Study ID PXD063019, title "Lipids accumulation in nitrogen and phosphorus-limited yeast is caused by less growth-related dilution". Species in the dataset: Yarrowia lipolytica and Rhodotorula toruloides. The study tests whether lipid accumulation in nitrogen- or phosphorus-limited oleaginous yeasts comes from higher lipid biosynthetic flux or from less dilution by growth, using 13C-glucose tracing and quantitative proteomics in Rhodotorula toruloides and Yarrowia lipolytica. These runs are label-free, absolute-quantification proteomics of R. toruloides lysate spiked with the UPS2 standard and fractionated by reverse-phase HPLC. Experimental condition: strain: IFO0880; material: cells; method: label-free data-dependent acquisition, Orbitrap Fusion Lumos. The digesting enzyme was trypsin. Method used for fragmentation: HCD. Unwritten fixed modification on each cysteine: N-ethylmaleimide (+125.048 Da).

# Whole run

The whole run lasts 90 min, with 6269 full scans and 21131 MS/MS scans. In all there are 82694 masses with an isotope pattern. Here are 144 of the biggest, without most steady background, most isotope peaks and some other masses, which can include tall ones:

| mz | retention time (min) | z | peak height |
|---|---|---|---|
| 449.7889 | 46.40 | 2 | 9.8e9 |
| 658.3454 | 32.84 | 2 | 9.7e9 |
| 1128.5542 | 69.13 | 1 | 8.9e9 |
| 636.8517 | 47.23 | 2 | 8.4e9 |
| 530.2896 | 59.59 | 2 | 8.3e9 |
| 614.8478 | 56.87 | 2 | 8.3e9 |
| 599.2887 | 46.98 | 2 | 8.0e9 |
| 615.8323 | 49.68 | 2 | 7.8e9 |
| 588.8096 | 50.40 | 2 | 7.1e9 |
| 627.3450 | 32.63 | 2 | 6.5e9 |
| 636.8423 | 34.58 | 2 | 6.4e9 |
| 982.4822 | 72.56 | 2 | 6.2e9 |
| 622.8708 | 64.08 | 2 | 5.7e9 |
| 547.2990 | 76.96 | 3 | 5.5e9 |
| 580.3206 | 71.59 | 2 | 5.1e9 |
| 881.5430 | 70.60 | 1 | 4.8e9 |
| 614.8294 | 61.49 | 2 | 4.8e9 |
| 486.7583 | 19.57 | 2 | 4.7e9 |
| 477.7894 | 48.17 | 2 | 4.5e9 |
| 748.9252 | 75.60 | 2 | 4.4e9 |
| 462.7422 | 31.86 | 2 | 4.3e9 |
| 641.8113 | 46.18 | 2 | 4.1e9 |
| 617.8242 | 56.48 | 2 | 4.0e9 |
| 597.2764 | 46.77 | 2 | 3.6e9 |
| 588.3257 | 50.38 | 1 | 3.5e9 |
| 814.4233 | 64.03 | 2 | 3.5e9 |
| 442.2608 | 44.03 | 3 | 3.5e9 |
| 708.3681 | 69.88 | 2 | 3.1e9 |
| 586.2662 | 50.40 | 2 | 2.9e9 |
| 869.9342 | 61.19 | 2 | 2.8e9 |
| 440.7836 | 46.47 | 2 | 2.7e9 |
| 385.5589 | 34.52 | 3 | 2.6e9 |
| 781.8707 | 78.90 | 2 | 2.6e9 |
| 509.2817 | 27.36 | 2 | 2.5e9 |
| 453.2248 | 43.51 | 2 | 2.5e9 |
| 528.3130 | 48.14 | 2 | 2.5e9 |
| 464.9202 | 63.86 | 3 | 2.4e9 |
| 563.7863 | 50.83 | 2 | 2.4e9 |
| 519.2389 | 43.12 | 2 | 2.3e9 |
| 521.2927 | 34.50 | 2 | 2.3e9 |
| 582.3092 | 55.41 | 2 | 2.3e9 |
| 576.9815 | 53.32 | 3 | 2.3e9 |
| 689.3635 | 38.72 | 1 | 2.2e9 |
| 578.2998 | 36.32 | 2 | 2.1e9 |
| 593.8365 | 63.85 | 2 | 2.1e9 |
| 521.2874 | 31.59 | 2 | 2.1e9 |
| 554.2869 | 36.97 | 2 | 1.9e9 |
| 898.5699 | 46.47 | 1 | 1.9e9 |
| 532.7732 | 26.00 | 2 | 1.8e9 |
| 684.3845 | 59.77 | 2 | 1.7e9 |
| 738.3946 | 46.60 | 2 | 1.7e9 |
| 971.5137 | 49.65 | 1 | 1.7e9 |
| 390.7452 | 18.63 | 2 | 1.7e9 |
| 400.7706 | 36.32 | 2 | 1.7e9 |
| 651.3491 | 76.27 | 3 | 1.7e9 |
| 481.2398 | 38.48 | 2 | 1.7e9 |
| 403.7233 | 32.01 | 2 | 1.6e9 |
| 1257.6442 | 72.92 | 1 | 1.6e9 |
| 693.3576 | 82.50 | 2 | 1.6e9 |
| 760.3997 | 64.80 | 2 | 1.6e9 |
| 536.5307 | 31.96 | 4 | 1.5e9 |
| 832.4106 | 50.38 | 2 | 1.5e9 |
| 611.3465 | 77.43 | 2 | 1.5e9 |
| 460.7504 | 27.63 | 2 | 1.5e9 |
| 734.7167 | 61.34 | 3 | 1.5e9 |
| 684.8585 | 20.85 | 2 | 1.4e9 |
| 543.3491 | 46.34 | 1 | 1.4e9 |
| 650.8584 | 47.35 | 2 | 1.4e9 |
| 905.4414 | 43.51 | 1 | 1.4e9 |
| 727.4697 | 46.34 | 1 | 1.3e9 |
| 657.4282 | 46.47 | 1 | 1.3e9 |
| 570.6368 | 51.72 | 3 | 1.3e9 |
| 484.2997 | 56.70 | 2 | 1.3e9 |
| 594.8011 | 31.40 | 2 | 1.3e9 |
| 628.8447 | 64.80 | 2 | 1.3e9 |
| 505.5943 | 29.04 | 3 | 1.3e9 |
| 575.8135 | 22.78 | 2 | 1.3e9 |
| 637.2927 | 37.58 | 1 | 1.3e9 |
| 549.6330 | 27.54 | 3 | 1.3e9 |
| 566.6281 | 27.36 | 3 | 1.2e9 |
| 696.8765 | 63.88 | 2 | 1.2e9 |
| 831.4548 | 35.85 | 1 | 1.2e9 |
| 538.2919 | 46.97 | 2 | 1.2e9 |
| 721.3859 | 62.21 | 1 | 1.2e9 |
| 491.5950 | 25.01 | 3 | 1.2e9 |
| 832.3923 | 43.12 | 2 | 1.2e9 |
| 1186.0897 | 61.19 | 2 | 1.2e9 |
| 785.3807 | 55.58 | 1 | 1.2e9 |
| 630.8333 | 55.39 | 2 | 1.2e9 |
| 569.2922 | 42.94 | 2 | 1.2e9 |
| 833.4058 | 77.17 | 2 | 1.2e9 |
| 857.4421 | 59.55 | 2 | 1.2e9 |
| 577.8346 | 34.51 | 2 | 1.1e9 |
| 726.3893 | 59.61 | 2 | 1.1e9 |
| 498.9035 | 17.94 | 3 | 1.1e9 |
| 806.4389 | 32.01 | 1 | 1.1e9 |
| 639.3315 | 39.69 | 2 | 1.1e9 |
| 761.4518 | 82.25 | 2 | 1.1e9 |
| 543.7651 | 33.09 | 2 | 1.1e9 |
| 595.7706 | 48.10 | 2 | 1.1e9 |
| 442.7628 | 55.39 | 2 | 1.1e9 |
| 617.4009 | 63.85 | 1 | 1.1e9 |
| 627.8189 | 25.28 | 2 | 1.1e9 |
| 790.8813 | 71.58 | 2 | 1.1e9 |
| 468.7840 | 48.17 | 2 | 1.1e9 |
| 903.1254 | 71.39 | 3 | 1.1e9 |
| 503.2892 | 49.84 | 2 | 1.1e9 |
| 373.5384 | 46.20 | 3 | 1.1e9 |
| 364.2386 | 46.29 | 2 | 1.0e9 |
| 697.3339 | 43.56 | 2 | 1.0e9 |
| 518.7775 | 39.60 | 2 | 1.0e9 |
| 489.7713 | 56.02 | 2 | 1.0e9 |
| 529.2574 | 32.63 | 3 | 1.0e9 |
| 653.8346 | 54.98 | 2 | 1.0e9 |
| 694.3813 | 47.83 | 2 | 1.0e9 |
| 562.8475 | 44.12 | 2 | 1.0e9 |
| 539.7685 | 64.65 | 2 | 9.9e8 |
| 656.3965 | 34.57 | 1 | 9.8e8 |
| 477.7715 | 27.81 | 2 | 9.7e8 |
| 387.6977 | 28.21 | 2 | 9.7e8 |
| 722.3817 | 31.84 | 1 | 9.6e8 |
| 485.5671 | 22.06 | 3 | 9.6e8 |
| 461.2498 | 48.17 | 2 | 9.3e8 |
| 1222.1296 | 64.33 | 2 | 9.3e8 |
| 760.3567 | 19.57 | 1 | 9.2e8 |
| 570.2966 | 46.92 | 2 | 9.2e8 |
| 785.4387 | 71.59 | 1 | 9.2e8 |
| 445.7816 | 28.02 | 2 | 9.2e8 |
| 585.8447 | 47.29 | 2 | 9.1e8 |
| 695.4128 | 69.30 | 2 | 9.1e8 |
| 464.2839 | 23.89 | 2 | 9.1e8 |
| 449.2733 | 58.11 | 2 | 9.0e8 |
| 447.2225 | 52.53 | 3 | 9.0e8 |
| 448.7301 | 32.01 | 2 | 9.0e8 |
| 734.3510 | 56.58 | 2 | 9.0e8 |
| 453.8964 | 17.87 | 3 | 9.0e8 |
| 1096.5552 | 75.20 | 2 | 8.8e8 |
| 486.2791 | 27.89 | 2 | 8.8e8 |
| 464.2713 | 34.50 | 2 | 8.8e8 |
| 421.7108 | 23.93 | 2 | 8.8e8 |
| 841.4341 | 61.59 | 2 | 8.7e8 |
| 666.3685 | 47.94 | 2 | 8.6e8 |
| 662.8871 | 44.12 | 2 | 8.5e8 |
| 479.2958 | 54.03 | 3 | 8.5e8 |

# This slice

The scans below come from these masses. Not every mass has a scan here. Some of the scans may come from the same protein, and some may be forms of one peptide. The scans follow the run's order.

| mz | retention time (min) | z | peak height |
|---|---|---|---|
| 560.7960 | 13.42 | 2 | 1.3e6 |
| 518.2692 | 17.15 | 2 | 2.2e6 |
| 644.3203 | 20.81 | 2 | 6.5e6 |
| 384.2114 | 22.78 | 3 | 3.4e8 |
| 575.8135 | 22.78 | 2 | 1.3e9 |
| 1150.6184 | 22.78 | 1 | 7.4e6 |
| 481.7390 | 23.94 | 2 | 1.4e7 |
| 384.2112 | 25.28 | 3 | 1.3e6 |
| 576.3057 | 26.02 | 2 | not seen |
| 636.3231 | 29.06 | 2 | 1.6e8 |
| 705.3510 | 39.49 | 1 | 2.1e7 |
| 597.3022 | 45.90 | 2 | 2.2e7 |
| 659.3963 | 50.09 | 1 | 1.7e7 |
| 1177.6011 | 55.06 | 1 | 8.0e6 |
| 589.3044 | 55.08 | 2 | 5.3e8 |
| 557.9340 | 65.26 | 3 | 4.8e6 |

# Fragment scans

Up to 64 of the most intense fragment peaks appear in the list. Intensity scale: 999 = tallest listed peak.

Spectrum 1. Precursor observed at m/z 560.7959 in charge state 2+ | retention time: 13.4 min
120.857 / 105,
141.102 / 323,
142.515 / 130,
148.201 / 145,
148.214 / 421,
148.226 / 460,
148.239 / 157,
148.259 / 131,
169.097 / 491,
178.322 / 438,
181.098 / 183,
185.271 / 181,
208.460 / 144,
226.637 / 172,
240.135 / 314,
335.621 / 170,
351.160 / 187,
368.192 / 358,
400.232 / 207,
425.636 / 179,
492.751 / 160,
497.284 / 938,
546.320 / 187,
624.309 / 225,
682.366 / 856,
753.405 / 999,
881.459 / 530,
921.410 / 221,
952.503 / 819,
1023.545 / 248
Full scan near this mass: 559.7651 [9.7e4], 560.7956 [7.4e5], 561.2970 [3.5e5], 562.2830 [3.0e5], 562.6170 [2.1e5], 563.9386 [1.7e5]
Fragment ions: 400.232 y3 +PQR; 497.284 y4 +P; 682.366 y6 +GQ; 753.405 y7 +A; 881.459 y8 +Q; 952.503 y9 +A; 1023.545 y10 +A; 169.097 b2 +PA; 240.135 b3 +A; 368.192 b4 +Q; 624.309 b7 +AGQ; 141.102 a2
Proposed sequence: PAAQAGQPPQR
How sure: 0.99

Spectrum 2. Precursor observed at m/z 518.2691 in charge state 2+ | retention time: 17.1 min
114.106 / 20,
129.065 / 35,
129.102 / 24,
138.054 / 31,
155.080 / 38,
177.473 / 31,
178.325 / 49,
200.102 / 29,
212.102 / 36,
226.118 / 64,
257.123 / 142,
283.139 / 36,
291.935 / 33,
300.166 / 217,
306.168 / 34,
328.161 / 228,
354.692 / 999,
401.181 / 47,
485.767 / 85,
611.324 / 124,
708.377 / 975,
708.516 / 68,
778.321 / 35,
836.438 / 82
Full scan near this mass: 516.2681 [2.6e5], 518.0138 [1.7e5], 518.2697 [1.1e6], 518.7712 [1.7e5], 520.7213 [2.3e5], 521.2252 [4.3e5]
Fragment ions: 611.324 y7; 306.168 y7^2; 708.377 y8 +P; 354.692 y8^2; 836.438 y10 +GA; 129.065 b2 +GA; 200.102 b3 +A; 257.123 b4 +G; 328.161 b5 +A; 300.166 a5; 155.080 internal GP; 212.102 internal GPG; 226.118 internal GAP; 283.139 internal AGPG
Proposed sequence: GAAGAPPAGPGGR
How sure: 0.90

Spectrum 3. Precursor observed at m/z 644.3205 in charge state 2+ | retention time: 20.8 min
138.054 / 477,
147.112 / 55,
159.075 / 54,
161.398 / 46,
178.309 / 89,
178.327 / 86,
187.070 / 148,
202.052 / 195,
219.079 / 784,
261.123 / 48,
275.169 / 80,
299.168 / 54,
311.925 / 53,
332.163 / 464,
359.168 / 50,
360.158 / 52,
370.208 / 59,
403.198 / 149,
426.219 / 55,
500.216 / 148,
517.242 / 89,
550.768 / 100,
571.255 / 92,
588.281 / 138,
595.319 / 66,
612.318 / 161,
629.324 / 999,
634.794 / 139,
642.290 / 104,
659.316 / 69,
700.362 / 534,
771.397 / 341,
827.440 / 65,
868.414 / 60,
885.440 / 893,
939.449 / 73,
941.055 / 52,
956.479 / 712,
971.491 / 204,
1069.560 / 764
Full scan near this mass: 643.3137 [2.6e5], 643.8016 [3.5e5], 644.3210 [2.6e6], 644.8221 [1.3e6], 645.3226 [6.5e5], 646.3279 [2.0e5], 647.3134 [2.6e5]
Fragment ions: 147.112 y1 +K; 275.169 y2 +Q; 629.324 y5 +PQE; 700.362 y6 +A; 771.397 y7 +A; 885.440 y8 +N; 956.479 y9 +A; 1069.560 y10 +L; 219.079 b2 +AM(ox); 332.163 b3 +L; 403.198 b4 +A; 517.242 b5 +N; 588.281 b6 +A; 659.316 b7 +A; 868.414 y8-NH3; 939.449 y9-NH3; 500.216 b5-NH3; 571.255 b6-NH3; 595.319 b7-CH4SO; 642.290 b7-NH3; 612.318 parent-CH4SO^2; 299.168 internal LAN; 370.208 internal LANA
Proposed sequence: AM(ox)LANAAPQEQK
How sure: 0.99

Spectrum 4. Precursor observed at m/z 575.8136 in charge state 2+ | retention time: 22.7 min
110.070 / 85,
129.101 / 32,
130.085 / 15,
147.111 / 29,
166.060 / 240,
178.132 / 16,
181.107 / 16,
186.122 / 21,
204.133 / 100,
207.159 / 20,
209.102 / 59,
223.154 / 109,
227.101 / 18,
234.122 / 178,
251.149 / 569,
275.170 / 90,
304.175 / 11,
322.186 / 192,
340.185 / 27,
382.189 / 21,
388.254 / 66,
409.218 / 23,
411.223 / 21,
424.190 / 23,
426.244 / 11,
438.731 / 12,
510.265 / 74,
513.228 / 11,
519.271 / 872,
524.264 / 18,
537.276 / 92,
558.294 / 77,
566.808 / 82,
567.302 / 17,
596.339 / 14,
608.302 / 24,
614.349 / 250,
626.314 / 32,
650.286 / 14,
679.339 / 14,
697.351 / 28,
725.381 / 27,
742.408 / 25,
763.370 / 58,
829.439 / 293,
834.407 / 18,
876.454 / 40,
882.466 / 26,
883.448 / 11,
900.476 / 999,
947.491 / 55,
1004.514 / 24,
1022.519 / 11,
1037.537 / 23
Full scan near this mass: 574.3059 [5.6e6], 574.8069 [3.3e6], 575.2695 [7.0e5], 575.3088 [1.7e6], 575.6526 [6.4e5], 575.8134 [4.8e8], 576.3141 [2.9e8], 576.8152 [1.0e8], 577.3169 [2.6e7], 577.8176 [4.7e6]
Fragment ions: 147.111 y1 +K; 204.133 y2 +G; 275.170 y3 +A; 388.254 y4 +L; 614.349 y6 +PE; 742.408 y7 +Q; 829.439 y8 +S; 900.476 y9 +A; 1037.537 y10 +H; 519.271 y10^2; 251.149 b2 +IH; 322.186 b3 +A; 409.218 b4 +S; 537.276 b5 +Q; 763.370 b7 +PE; 382.189 b7^2; 876.454 b8 +L; 438.731 b8^2; 947.491 b9 +A; 1004.514 b10 +G; 129.101 y1-H2O; 130.085 y1-NH3; 186.122 y2-H2O; 596.339 y6-H2O; 725.381 y7-NH3; 882.466 y9-H2O; 883.448 y9-NH3; 510.265 y10-H2O^2; 304.175 b3-H2O; 223.154 a2; 566.808 parent-H2O^2; 567.302 parent-NH3^2; 181.107 internal HA-CO; 209.102 internal HA; 227.101 internal PE; 340.185 internal PEL; 411.223 internal PELA; 424.190 internal HASQ; 110.070 imm H
Proposed sequence: IHASQPELAGK
How sure: 0.99

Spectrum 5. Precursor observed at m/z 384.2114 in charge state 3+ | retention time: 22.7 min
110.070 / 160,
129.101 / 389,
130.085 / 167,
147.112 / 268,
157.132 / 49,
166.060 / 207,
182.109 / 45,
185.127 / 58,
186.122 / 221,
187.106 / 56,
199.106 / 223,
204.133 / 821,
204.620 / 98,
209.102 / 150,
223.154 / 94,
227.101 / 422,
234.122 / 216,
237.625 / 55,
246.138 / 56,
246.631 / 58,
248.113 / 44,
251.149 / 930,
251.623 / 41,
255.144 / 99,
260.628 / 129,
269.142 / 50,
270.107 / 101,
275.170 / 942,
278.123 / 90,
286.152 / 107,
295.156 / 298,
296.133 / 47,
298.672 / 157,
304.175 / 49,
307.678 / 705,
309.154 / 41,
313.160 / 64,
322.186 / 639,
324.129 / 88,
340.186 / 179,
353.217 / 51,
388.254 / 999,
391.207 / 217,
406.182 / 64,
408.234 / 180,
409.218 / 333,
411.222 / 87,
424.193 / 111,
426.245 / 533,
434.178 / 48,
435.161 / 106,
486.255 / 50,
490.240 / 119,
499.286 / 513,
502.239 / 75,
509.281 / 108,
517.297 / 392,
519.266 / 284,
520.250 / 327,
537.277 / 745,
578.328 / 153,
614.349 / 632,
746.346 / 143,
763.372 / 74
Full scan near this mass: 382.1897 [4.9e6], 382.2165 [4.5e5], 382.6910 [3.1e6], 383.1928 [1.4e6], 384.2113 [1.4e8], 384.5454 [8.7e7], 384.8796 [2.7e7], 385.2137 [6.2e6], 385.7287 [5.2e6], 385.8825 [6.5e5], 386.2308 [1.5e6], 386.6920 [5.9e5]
Same neutral mass as scan 4, at another charge and at about the same time. The peaks in common include that scan's b5, b7, y1, y2, y3, y4, y6 and y10^2.
Fragment ions: 147.112 y1 +K; 204.133 y2 +G; 275.170 y3 +A; 388.254 y4 +L; 517.297 y5 +E; 614.349 y6 +P; 307.678 y6^2; 519.266 y10^2; 251.149 b2 +IH; 322.186 b3 +A; 409.218 b4 +S; 537.277 b5 +Q; 269.142 b5^2; 763.372 b7 +PE; 129.101 y1-H2O; 130.085 y1-NH3; 186.122 y2-H2O; 187.106 y2-NH3; 499.286 y5-H2O; 298.672 y6-H2O^2; 304.175 b3-H2O; 391.207 b4-H2O; 520.250 b5-NH3; 260.628 b5-NH3^2; 309.154 b6-NH3^2; 746.346 b7-NH3; 223.154 a2; 509.281 a5; 157.132 internal LA-CO; 185.127 internal LA; 199.106 internal PE-CO; 209.102 internal HA; 227.101 internal PE; 278.123 internal HAS-H2O; 296.133 internal HAS; 340.186 internal PEL; 411.222 internal PELA; 424.193 internal HASQ; 110.070 imm H
Proposed sequence: IHASQPELAGK
How sure: 0.99

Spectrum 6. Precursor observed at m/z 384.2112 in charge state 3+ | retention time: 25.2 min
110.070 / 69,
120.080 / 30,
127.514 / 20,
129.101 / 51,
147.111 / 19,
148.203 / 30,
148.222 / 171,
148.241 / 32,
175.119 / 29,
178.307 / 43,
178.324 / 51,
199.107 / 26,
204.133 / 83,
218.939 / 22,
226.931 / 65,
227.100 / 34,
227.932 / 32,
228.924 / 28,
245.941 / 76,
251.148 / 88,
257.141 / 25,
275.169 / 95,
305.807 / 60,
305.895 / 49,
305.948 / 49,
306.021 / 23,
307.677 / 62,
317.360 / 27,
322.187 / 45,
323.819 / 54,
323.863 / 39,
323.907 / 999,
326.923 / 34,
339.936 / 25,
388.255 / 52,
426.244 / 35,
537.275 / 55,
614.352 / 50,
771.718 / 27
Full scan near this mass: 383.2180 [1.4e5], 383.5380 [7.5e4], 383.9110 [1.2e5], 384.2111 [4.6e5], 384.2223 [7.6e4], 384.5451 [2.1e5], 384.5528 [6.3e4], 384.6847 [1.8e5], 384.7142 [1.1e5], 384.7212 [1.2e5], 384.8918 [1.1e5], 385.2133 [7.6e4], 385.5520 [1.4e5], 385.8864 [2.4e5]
The same precursor as scan 5, but 2 min later. Recurring here: that scan's b3, b5, y1, y2, y3, y4, y6 and y6^2.
Fragment ions: 147.111 y1 +K; 204.133 y2 +G; 275.169 y3 +A; 388.255 y4 +L; 614.352 y6 +PE; 307.677 y6^2; 251.148 b2 +IH; 322.187 b3 +A; 537.275 b5 +SQ; 129.101 y1-H2O; 110.070 imm H
Proposed sequence: IHASQPELAGK
How sure: 0.99

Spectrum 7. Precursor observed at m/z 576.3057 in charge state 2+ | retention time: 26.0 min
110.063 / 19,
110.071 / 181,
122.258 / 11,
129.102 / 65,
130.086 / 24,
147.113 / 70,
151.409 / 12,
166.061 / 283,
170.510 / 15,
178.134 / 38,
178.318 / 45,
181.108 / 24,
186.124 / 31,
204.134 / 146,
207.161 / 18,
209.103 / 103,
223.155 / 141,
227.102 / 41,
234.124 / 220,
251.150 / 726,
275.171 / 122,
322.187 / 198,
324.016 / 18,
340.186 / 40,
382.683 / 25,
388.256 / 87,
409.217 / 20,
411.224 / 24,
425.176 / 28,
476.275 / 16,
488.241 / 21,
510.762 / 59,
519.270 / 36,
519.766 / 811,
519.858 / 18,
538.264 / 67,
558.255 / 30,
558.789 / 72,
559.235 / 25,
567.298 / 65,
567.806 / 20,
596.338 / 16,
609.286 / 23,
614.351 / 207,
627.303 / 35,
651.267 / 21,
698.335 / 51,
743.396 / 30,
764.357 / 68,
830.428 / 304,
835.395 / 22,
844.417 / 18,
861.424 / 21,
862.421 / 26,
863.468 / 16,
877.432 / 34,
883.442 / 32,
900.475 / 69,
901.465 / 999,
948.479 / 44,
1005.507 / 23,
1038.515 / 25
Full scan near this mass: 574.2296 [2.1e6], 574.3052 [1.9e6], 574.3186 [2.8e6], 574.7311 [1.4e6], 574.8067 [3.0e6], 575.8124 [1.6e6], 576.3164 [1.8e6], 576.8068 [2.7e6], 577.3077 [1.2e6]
Against scan 4, this peptide measures about 0.98 Da heavier. Recurring here: scan 4's b2, b3, b4, y1, y2, y3, y4 and y6. Moved by the same mass, divided by the ion's charge: scan 4's b5 to 538.264, b7 to 764.357, b7^2 to 382.683, b8 to 877.432, b9 to 948.479.
Fragment ions: 147.113 y1 +K; 204.134 y2 +G; 275.171 y3 +A; 388.256 y4 +L; 614.351 y6 +PE; 743.396 y7 +Q(deam); 830.428 y8 +S; 901.465 y9 +A; 1038.515 y10 +H; 519.766 y10^2; 251.150 b2 +IH; 322.187 b3 +A; 409.217 b4 +S; 538.264 b5 +Q(deam); 764.357 b7 +PE; 382.683 b7^2; 877.432 b8 +L; 948.479 b9 +A; 1005.507 b10 +G; 129.102 y1-H2O; 130.086 y1-NH3; 186.124 y2-H2O; 596.338 y6-H2O; 883.442 y9-H2O; 510.762 y10-H2O^2; 223.155 a2; 567.298 parent-H2O^2; 181.108 internal HA-CO; 209.103 internal HA; 227.102 internal Q(deam)P; 340.186 internal PEL; 411.224 internal PELA; 425.176 internal HASQ(deam); 110.071 imm H
Proposed sequence: IHASQ(deam)PELAGK
How sure: 0.99

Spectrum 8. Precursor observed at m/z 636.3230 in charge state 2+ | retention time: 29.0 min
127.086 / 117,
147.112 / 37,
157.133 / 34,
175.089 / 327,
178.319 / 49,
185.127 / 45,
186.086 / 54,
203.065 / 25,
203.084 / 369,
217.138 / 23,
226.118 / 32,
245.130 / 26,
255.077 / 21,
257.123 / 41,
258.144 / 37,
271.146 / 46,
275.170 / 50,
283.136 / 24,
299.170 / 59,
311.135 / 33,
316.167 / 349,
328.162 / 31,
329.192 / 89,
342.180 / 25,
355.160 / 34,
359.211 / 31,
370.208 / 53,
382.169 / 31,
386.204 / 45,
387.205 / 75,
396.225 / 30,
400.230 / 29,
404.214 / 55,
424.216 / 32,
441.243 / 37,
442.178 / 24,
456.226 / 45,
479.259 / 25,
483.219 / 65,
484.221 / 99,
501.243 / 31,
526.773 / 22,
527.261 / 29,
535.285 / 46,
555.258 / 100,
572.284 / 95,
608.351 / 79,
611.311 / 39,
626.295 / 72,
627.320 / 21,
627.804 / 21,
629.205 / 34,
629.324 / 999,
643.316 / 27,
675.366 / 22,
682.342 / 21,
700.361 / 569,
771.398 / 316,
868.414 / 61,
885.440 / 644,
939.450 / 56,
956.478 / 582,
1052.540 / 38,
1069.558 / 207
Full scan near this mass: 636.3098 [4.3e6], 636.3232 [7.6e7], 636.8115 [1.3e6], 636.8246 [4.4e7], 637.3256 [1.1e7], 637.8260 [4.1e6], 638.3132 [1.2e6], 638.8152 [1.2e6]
Relative to scan 3, this peptide measures about 16.00 Da lighter. Shared peaks include scan 3's y1, y2, y5, y6, y7, y8, y9 and y10. Moved by the same mass: scan 3's b2 to 203.084, b3 to 316.167, b4 to 387.205, b5 to 501.243, b6 to 572.284.
Fragment ions: 147.112 y1 +K; 275.170 y2 +Q; 404.214 y3 +E; 629.324 y5 +PQ; 700.361 y6 +A; 771.398 y7 +A; 386.204 y7^2; 885.440 y8 +N; 956.478 y9 +A; 1069.558 y10 +L; 535.285 y10^2; 203.084 b2 +AM; 316.167 b3 +L; 387.205 b4 +A; 501.243 b5 +N; 572.284 b6 +A; 643.316 b7 +A; 258.144 y2-NH3; 611.311 y5-H2O; 682.342 y6-H2O; 868.414 y8-NH3; 939.450 y9-NH3; 1052.540 y10-NH3; 526.773 y10-NH3^2; 484.221 b5-NH3; 555.258 b6-NH3; 626.295 b7-NH3; 175.089 a2; 359.211 a4; 627.320 parent-H2O^2; 627.804 parent-NH3^2; 157.133 internal LA-CO; 185.127 internal LA; 186.086 internal AN; 217.138 internal ML-CO; 226.118 internal PQ; 245.130 internal ML; 257.123 internal ANA; 299.170 internal LAN; 328.162 internal ANAA; 355.160 internal PQE; 370.208 internal LANA; 483.219 internal PQEQ
Proposed sequence: AMLANAAPQEQK
How sure: 0.99

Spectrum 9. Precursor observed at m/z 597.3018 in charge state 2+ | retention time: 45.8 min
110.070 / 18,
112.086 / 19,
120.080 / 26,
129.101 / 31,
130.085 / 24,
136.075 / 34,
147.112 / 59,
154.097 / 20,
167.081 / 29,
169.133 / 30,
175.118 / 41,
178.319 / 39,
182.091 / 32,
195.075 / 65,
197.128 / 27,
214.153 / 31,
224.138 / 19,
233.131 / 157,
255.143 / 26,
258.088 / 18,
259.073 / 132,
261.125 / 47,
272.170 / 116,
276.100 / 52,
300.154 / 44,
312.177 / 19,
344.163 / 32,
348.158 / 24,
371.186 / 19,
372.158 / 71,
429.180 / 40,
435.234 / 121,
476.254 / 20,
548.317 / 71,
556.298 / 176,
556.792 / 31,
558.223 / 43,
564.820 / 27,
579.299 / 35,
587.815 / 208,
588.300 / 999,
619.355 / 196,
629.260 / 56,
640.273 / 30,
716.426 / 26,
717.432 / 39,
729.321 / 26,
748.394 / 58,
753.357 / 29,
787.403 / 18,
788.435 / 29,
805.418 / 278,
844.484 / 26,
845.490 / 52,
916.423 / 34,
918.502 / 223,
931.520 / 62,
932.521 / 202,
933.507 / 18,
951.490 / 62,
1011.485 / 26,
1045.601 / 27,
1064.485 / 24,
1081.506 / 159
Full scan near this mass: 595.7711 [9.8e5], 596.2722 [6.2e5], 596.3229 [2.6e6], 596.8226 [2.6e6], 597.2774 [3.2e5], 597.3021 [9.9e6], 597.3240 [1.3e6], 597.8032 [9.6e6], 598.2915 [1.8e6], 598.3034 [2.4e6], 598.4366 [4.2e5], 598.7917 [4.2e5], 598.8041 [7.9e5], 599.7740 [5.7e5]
Fragment ions: 175.118 y1 +R; 272.170 y2 +P; 435.234 y3 +Y; 548.317 y4 +L; 619.355 y5 +A; 748.394 y6 +E; 805.418 y7 +G; 918.502 y8 +L; 276.100 b2 +QM(ox); 255.143 y2-NH3; 787.403 y7-H2O; 258.088 b2-H2O; 259.073 b2-NH3; 372.158 b3-NH3; 429.180 b4-NH3; 558.223 b5-NH3; 629.260 b6-NH3; 588.300 parent-H2O^2; 233.131 internal M(ox)L-CO; 261.125 internal M(ox)L; 300.154 internal LGE; 112.086 imm R-NH3; 136.075 imm Y
Proposed sequence: QM(ox)LGEALYPR
How sure: 0.99

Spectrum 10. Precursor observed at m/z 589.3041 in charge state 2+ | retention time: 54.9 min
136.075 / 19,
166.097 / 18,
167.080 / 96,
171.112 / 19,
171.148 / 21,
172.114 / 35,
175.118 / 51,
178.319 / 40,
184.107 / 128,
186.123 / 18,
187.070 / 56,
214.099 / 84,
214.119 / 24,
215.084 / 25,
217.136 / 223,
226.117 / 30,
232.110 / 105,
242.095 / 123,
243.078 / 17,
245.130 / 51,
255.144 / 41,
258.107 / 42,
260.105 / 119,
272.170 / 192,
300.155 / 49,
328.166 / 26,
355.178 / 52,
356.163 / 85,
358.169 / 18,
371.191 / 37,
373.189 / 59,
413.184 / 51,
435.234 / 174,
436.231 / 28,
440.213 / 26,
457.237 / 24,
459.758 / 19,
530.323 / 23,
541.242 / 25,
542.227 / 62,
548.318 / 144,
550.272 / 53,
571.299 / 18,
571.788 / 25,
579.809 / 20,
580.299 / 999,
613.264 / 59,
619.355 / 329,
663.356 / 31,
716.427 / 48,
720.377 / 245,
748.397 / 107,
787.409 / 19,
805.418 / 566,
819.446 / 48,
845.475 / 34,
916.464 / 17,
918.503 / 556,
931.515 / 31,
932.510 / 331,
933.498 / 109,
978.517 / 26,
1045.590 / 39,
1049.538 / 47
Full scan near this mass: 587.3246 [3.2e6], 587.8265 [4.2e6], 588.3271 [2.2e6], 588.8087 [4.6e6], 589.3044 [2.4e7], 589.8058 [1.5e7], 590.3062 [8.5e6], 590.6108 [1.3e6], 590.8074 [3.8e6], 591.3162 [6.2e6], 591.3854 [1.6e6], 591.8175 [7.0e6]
Compared with scan 9, this peptide measures about 16.00 Da lighter. The peaks in common include scan 9's y1, y2, y3, y4, y5, y6, y7 and y8. Shifted by that mass: that scan's b2 to 260.105.
Fragment ions: 175.118 y1 +R; 272.170 y2 +P; 435.234 y3 +Y; 548.318 y4 +L; 619.355 y5 +A; 748.397 y6 +E; 805.418 y7 +G; 918.503 y8 +L; 459.758 y8^2; 1049.538 y9 +M; 260.105 b2 +QM; 373.189 b3 +L; 255.144 y2-NH3; 787.409 y7-H2O; 242.095 b2-H2O; 243.078 b2-NH3; 355.178 b3-H2O; 356.163 b3-NH3; 413.184 b4-NH3; 541.242 b5-H2O; 542.227 b5-NH3; 613.264 b6-NH3; 232.110 a2; 580.299 parent-H2O^2; 171.112 internal LG; 187.070 internal GE; 217.136 internal ML-CO; 245.130 internal ML; 258.107 internal GEA; 300.155 internal LGE; 371.191 internal LGEA; 136.075 imm Y
Proposed sequence: QMLGEALYPR
How sure: 0.99

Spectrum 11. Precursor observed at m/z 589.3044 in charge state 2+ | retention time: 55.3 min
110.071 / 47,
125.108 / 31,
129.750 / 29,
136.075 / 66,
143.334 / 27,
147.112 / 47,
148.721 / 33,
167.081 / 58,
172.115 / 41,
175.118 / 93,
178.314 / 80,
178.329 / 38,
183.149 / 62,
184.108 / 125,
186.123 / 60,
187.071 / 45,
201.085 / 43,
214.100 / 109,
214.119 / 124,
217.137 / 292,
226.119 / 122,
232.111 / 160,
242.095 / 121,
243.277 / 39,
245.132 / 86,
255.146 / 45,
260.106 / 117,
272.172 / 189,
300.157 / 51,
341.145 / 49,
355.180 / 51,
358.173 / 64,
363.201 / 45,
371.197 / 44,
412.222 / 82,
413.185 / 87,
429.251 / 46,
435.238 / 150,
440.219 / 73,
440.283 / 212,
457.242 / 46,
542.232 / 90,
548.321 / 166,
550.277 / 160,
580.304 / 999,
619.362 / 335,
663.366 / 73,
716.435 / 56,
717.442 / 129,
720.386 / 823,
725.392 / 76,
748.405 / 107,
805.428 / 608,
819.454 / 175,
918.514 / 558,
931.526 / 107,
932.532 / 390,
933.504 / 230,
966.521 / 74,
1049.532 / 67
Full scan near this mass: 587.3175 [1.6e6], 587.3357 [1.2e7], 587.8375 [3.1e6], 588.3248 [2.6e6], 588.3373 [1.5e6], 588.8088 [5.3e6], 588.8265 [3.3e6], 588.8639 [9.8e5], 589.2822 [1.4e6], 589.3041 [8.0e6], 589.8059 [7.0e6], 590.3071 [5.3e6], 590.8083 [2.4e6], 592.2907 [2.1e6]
Same precursor as scan 10 and at about the same time. Shared peaks include that scan's y2, y3, y4, y5, y6, y7, y8 and y9.
Fragment ions: 175.118 y1 +R; 272.172 y2 +P; 435.238 y3 +Y; 548.321 y4 +L; 619.362 y5 +A; 748.405 y6 +E; 805.428 y7 +G; 918.514 y8 +L; 1049.532 y9 +M; 260.106 b2 +QM; 255.146 y2-NH3; 242.095 b2-H2O; 355.180 b3-H2O; 413.185 b4-NH3; 542.232 b5-NH3; 232.111 a2; 580.304 parent-H2O^2; 187.071 internal GE; 217.137 internal ML-CO; 245.132 internal ML; 300.157 internal LGE; 371.197 internal LGEA; 136.075 imm Y
Proposed sequence: QMLGEALYPR
How sure: 0.99

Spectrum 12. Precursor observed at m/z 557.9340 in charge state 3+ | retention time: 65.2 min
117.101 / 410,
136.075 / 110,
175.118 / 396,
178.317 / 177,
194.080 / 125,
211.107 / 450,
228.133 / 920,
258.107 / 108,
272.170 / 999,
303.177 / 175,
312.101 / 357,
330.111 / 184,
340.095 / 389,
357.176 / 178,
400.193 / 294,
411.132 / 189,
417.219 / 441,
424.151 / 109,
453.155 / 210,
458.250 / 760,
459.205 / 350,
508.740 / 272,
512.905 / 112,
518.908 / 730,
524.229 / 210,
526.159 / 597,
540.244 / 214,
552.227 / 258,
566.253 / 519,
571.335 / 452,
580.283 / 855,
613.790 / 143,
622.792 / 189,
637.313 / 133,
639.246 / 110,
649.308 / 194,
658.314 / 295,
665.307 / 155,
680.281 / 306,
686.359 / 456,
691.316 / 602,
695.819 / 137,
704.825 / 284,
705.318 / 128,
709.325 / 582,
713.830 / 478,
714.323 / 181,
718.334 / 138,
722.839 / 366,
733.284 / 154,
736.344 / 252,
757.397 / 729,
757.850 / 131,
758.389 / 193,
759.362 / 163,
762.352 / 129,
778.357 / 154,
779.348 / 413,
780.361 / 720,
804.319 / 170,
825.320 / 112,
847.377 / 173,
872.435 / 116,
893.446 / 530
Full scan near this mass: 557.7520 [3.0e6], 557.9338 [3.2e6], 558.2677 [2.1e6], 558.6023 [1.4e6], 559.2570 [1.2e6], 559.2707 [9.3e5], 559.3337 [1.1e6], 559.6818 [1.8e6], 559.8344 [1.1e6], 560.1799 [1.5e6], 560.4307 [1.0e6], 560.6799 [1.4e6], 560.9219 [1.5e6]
Fragment ions: 175.118 y1 +R; 303.177 y2 +Q; 417.219 y3 +N; 580.283 y4 +Y; 709.325 y5 +E; 780.361 y6 +A; 893.446 y7 +L; 566.253 y9^2 +D(al)V; 622.792 y10^2 +L; 658.314 y11^2 +A; 722.839 y12^2 +E; 228.133 b2 +VQ; 357.176 b3 +E; 680.281 b6 +ALD(al); 779.348 b7 +V; 400.193 y3-NH3; 691.316 y5-H2O; 762.352 y6-H2O; 613.790 y10-H2O^2; 649.308 y11-H2O^2; 713.830 y12-H2O^2; 714.323 y12-NH3^2; 778.357 y13-NH3^2; 211.107 b2-NH3; 258.107 internal QE; 453.155 internal EALD(al); 136.075 imm Y
Proposed sequence: VQEALDVLAEYNQR with an aluminium ion in place of three protons (+23.958 Da) (unlocalised)
How sure: 0.90

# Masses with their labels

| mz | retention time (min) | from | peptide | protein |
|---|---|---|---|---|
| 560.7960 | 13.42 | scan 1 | PAAQAGQPPQR | Polyadenylate-binding protein (A0A2T0A8G4) |
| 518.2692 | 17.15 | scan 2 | GAAGAPPAGPGGR | Polyadenylate-binding protein (A0A2T0A8G4) |
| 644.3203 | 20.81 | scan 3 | AM(ox)LANAAPQEQK | Polyadenylate-binding protein (A0A2T0A8G4) |
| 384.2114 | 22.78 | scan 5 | IHASQPELAGK | Polyadenylate-binding protein (A0A2T0A8G4) |
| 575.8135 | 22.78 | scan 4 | IHASQPELAGK | Polyadenylate-binding protein (A0A2T0A8G4) |
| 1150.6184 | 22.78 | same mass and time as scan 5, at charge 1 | IHASQPELAGK | Polyadenylate-binding protein (A0A2T0A8G4) |
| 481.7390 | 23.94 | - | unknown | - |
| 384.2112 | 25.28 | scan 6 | IHASQPELAGK | Polyadenylate-binding protein (A0A2T0A8G4) |
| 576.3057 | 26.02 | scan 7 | IHASQ(deam)PELAGK | Polyadenylate-binding protein (A0A2T0A8G4) |
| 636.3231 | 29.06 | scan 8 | AMLANAAPQEQK | Polyadenylate-binding protein (A0A2T0A8G4) |
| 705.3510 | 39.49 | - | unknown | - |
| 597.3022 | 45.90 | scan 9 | QM(ox)LGEALYPR | Polyadenylate-binding protein (A0A2T0A8G4) |
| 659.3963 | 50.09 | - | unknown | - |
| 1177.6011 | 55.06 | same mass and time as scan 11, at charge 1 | QMLGEALYPR | Polyadenylate-binding protein (A0A2T0A8G4) |
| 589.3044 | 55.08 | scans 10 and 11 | QMLGEALYPR | Polyadenylate-binding protein (A0A2T0A8G4) |
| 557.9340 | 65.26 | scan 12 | VQEALDVLAEYNQR plus an aluminium ion in place of three protons (+23.958 Da), site not determined | Polyadenylate-binding protein (A0A2T0A8G4) |

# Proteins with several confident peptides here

- Scans 1, 2, 3, 4, 5, 6, 7, 8, 9, 10, 11 and 12: 6 peptides of Polyadenylate-binding protein (AAT19DRAFT_14549, A0A2T0A8G4). These scans cover residues 539-551, 591-601, 617-649 and 676-689 of its 715 residues.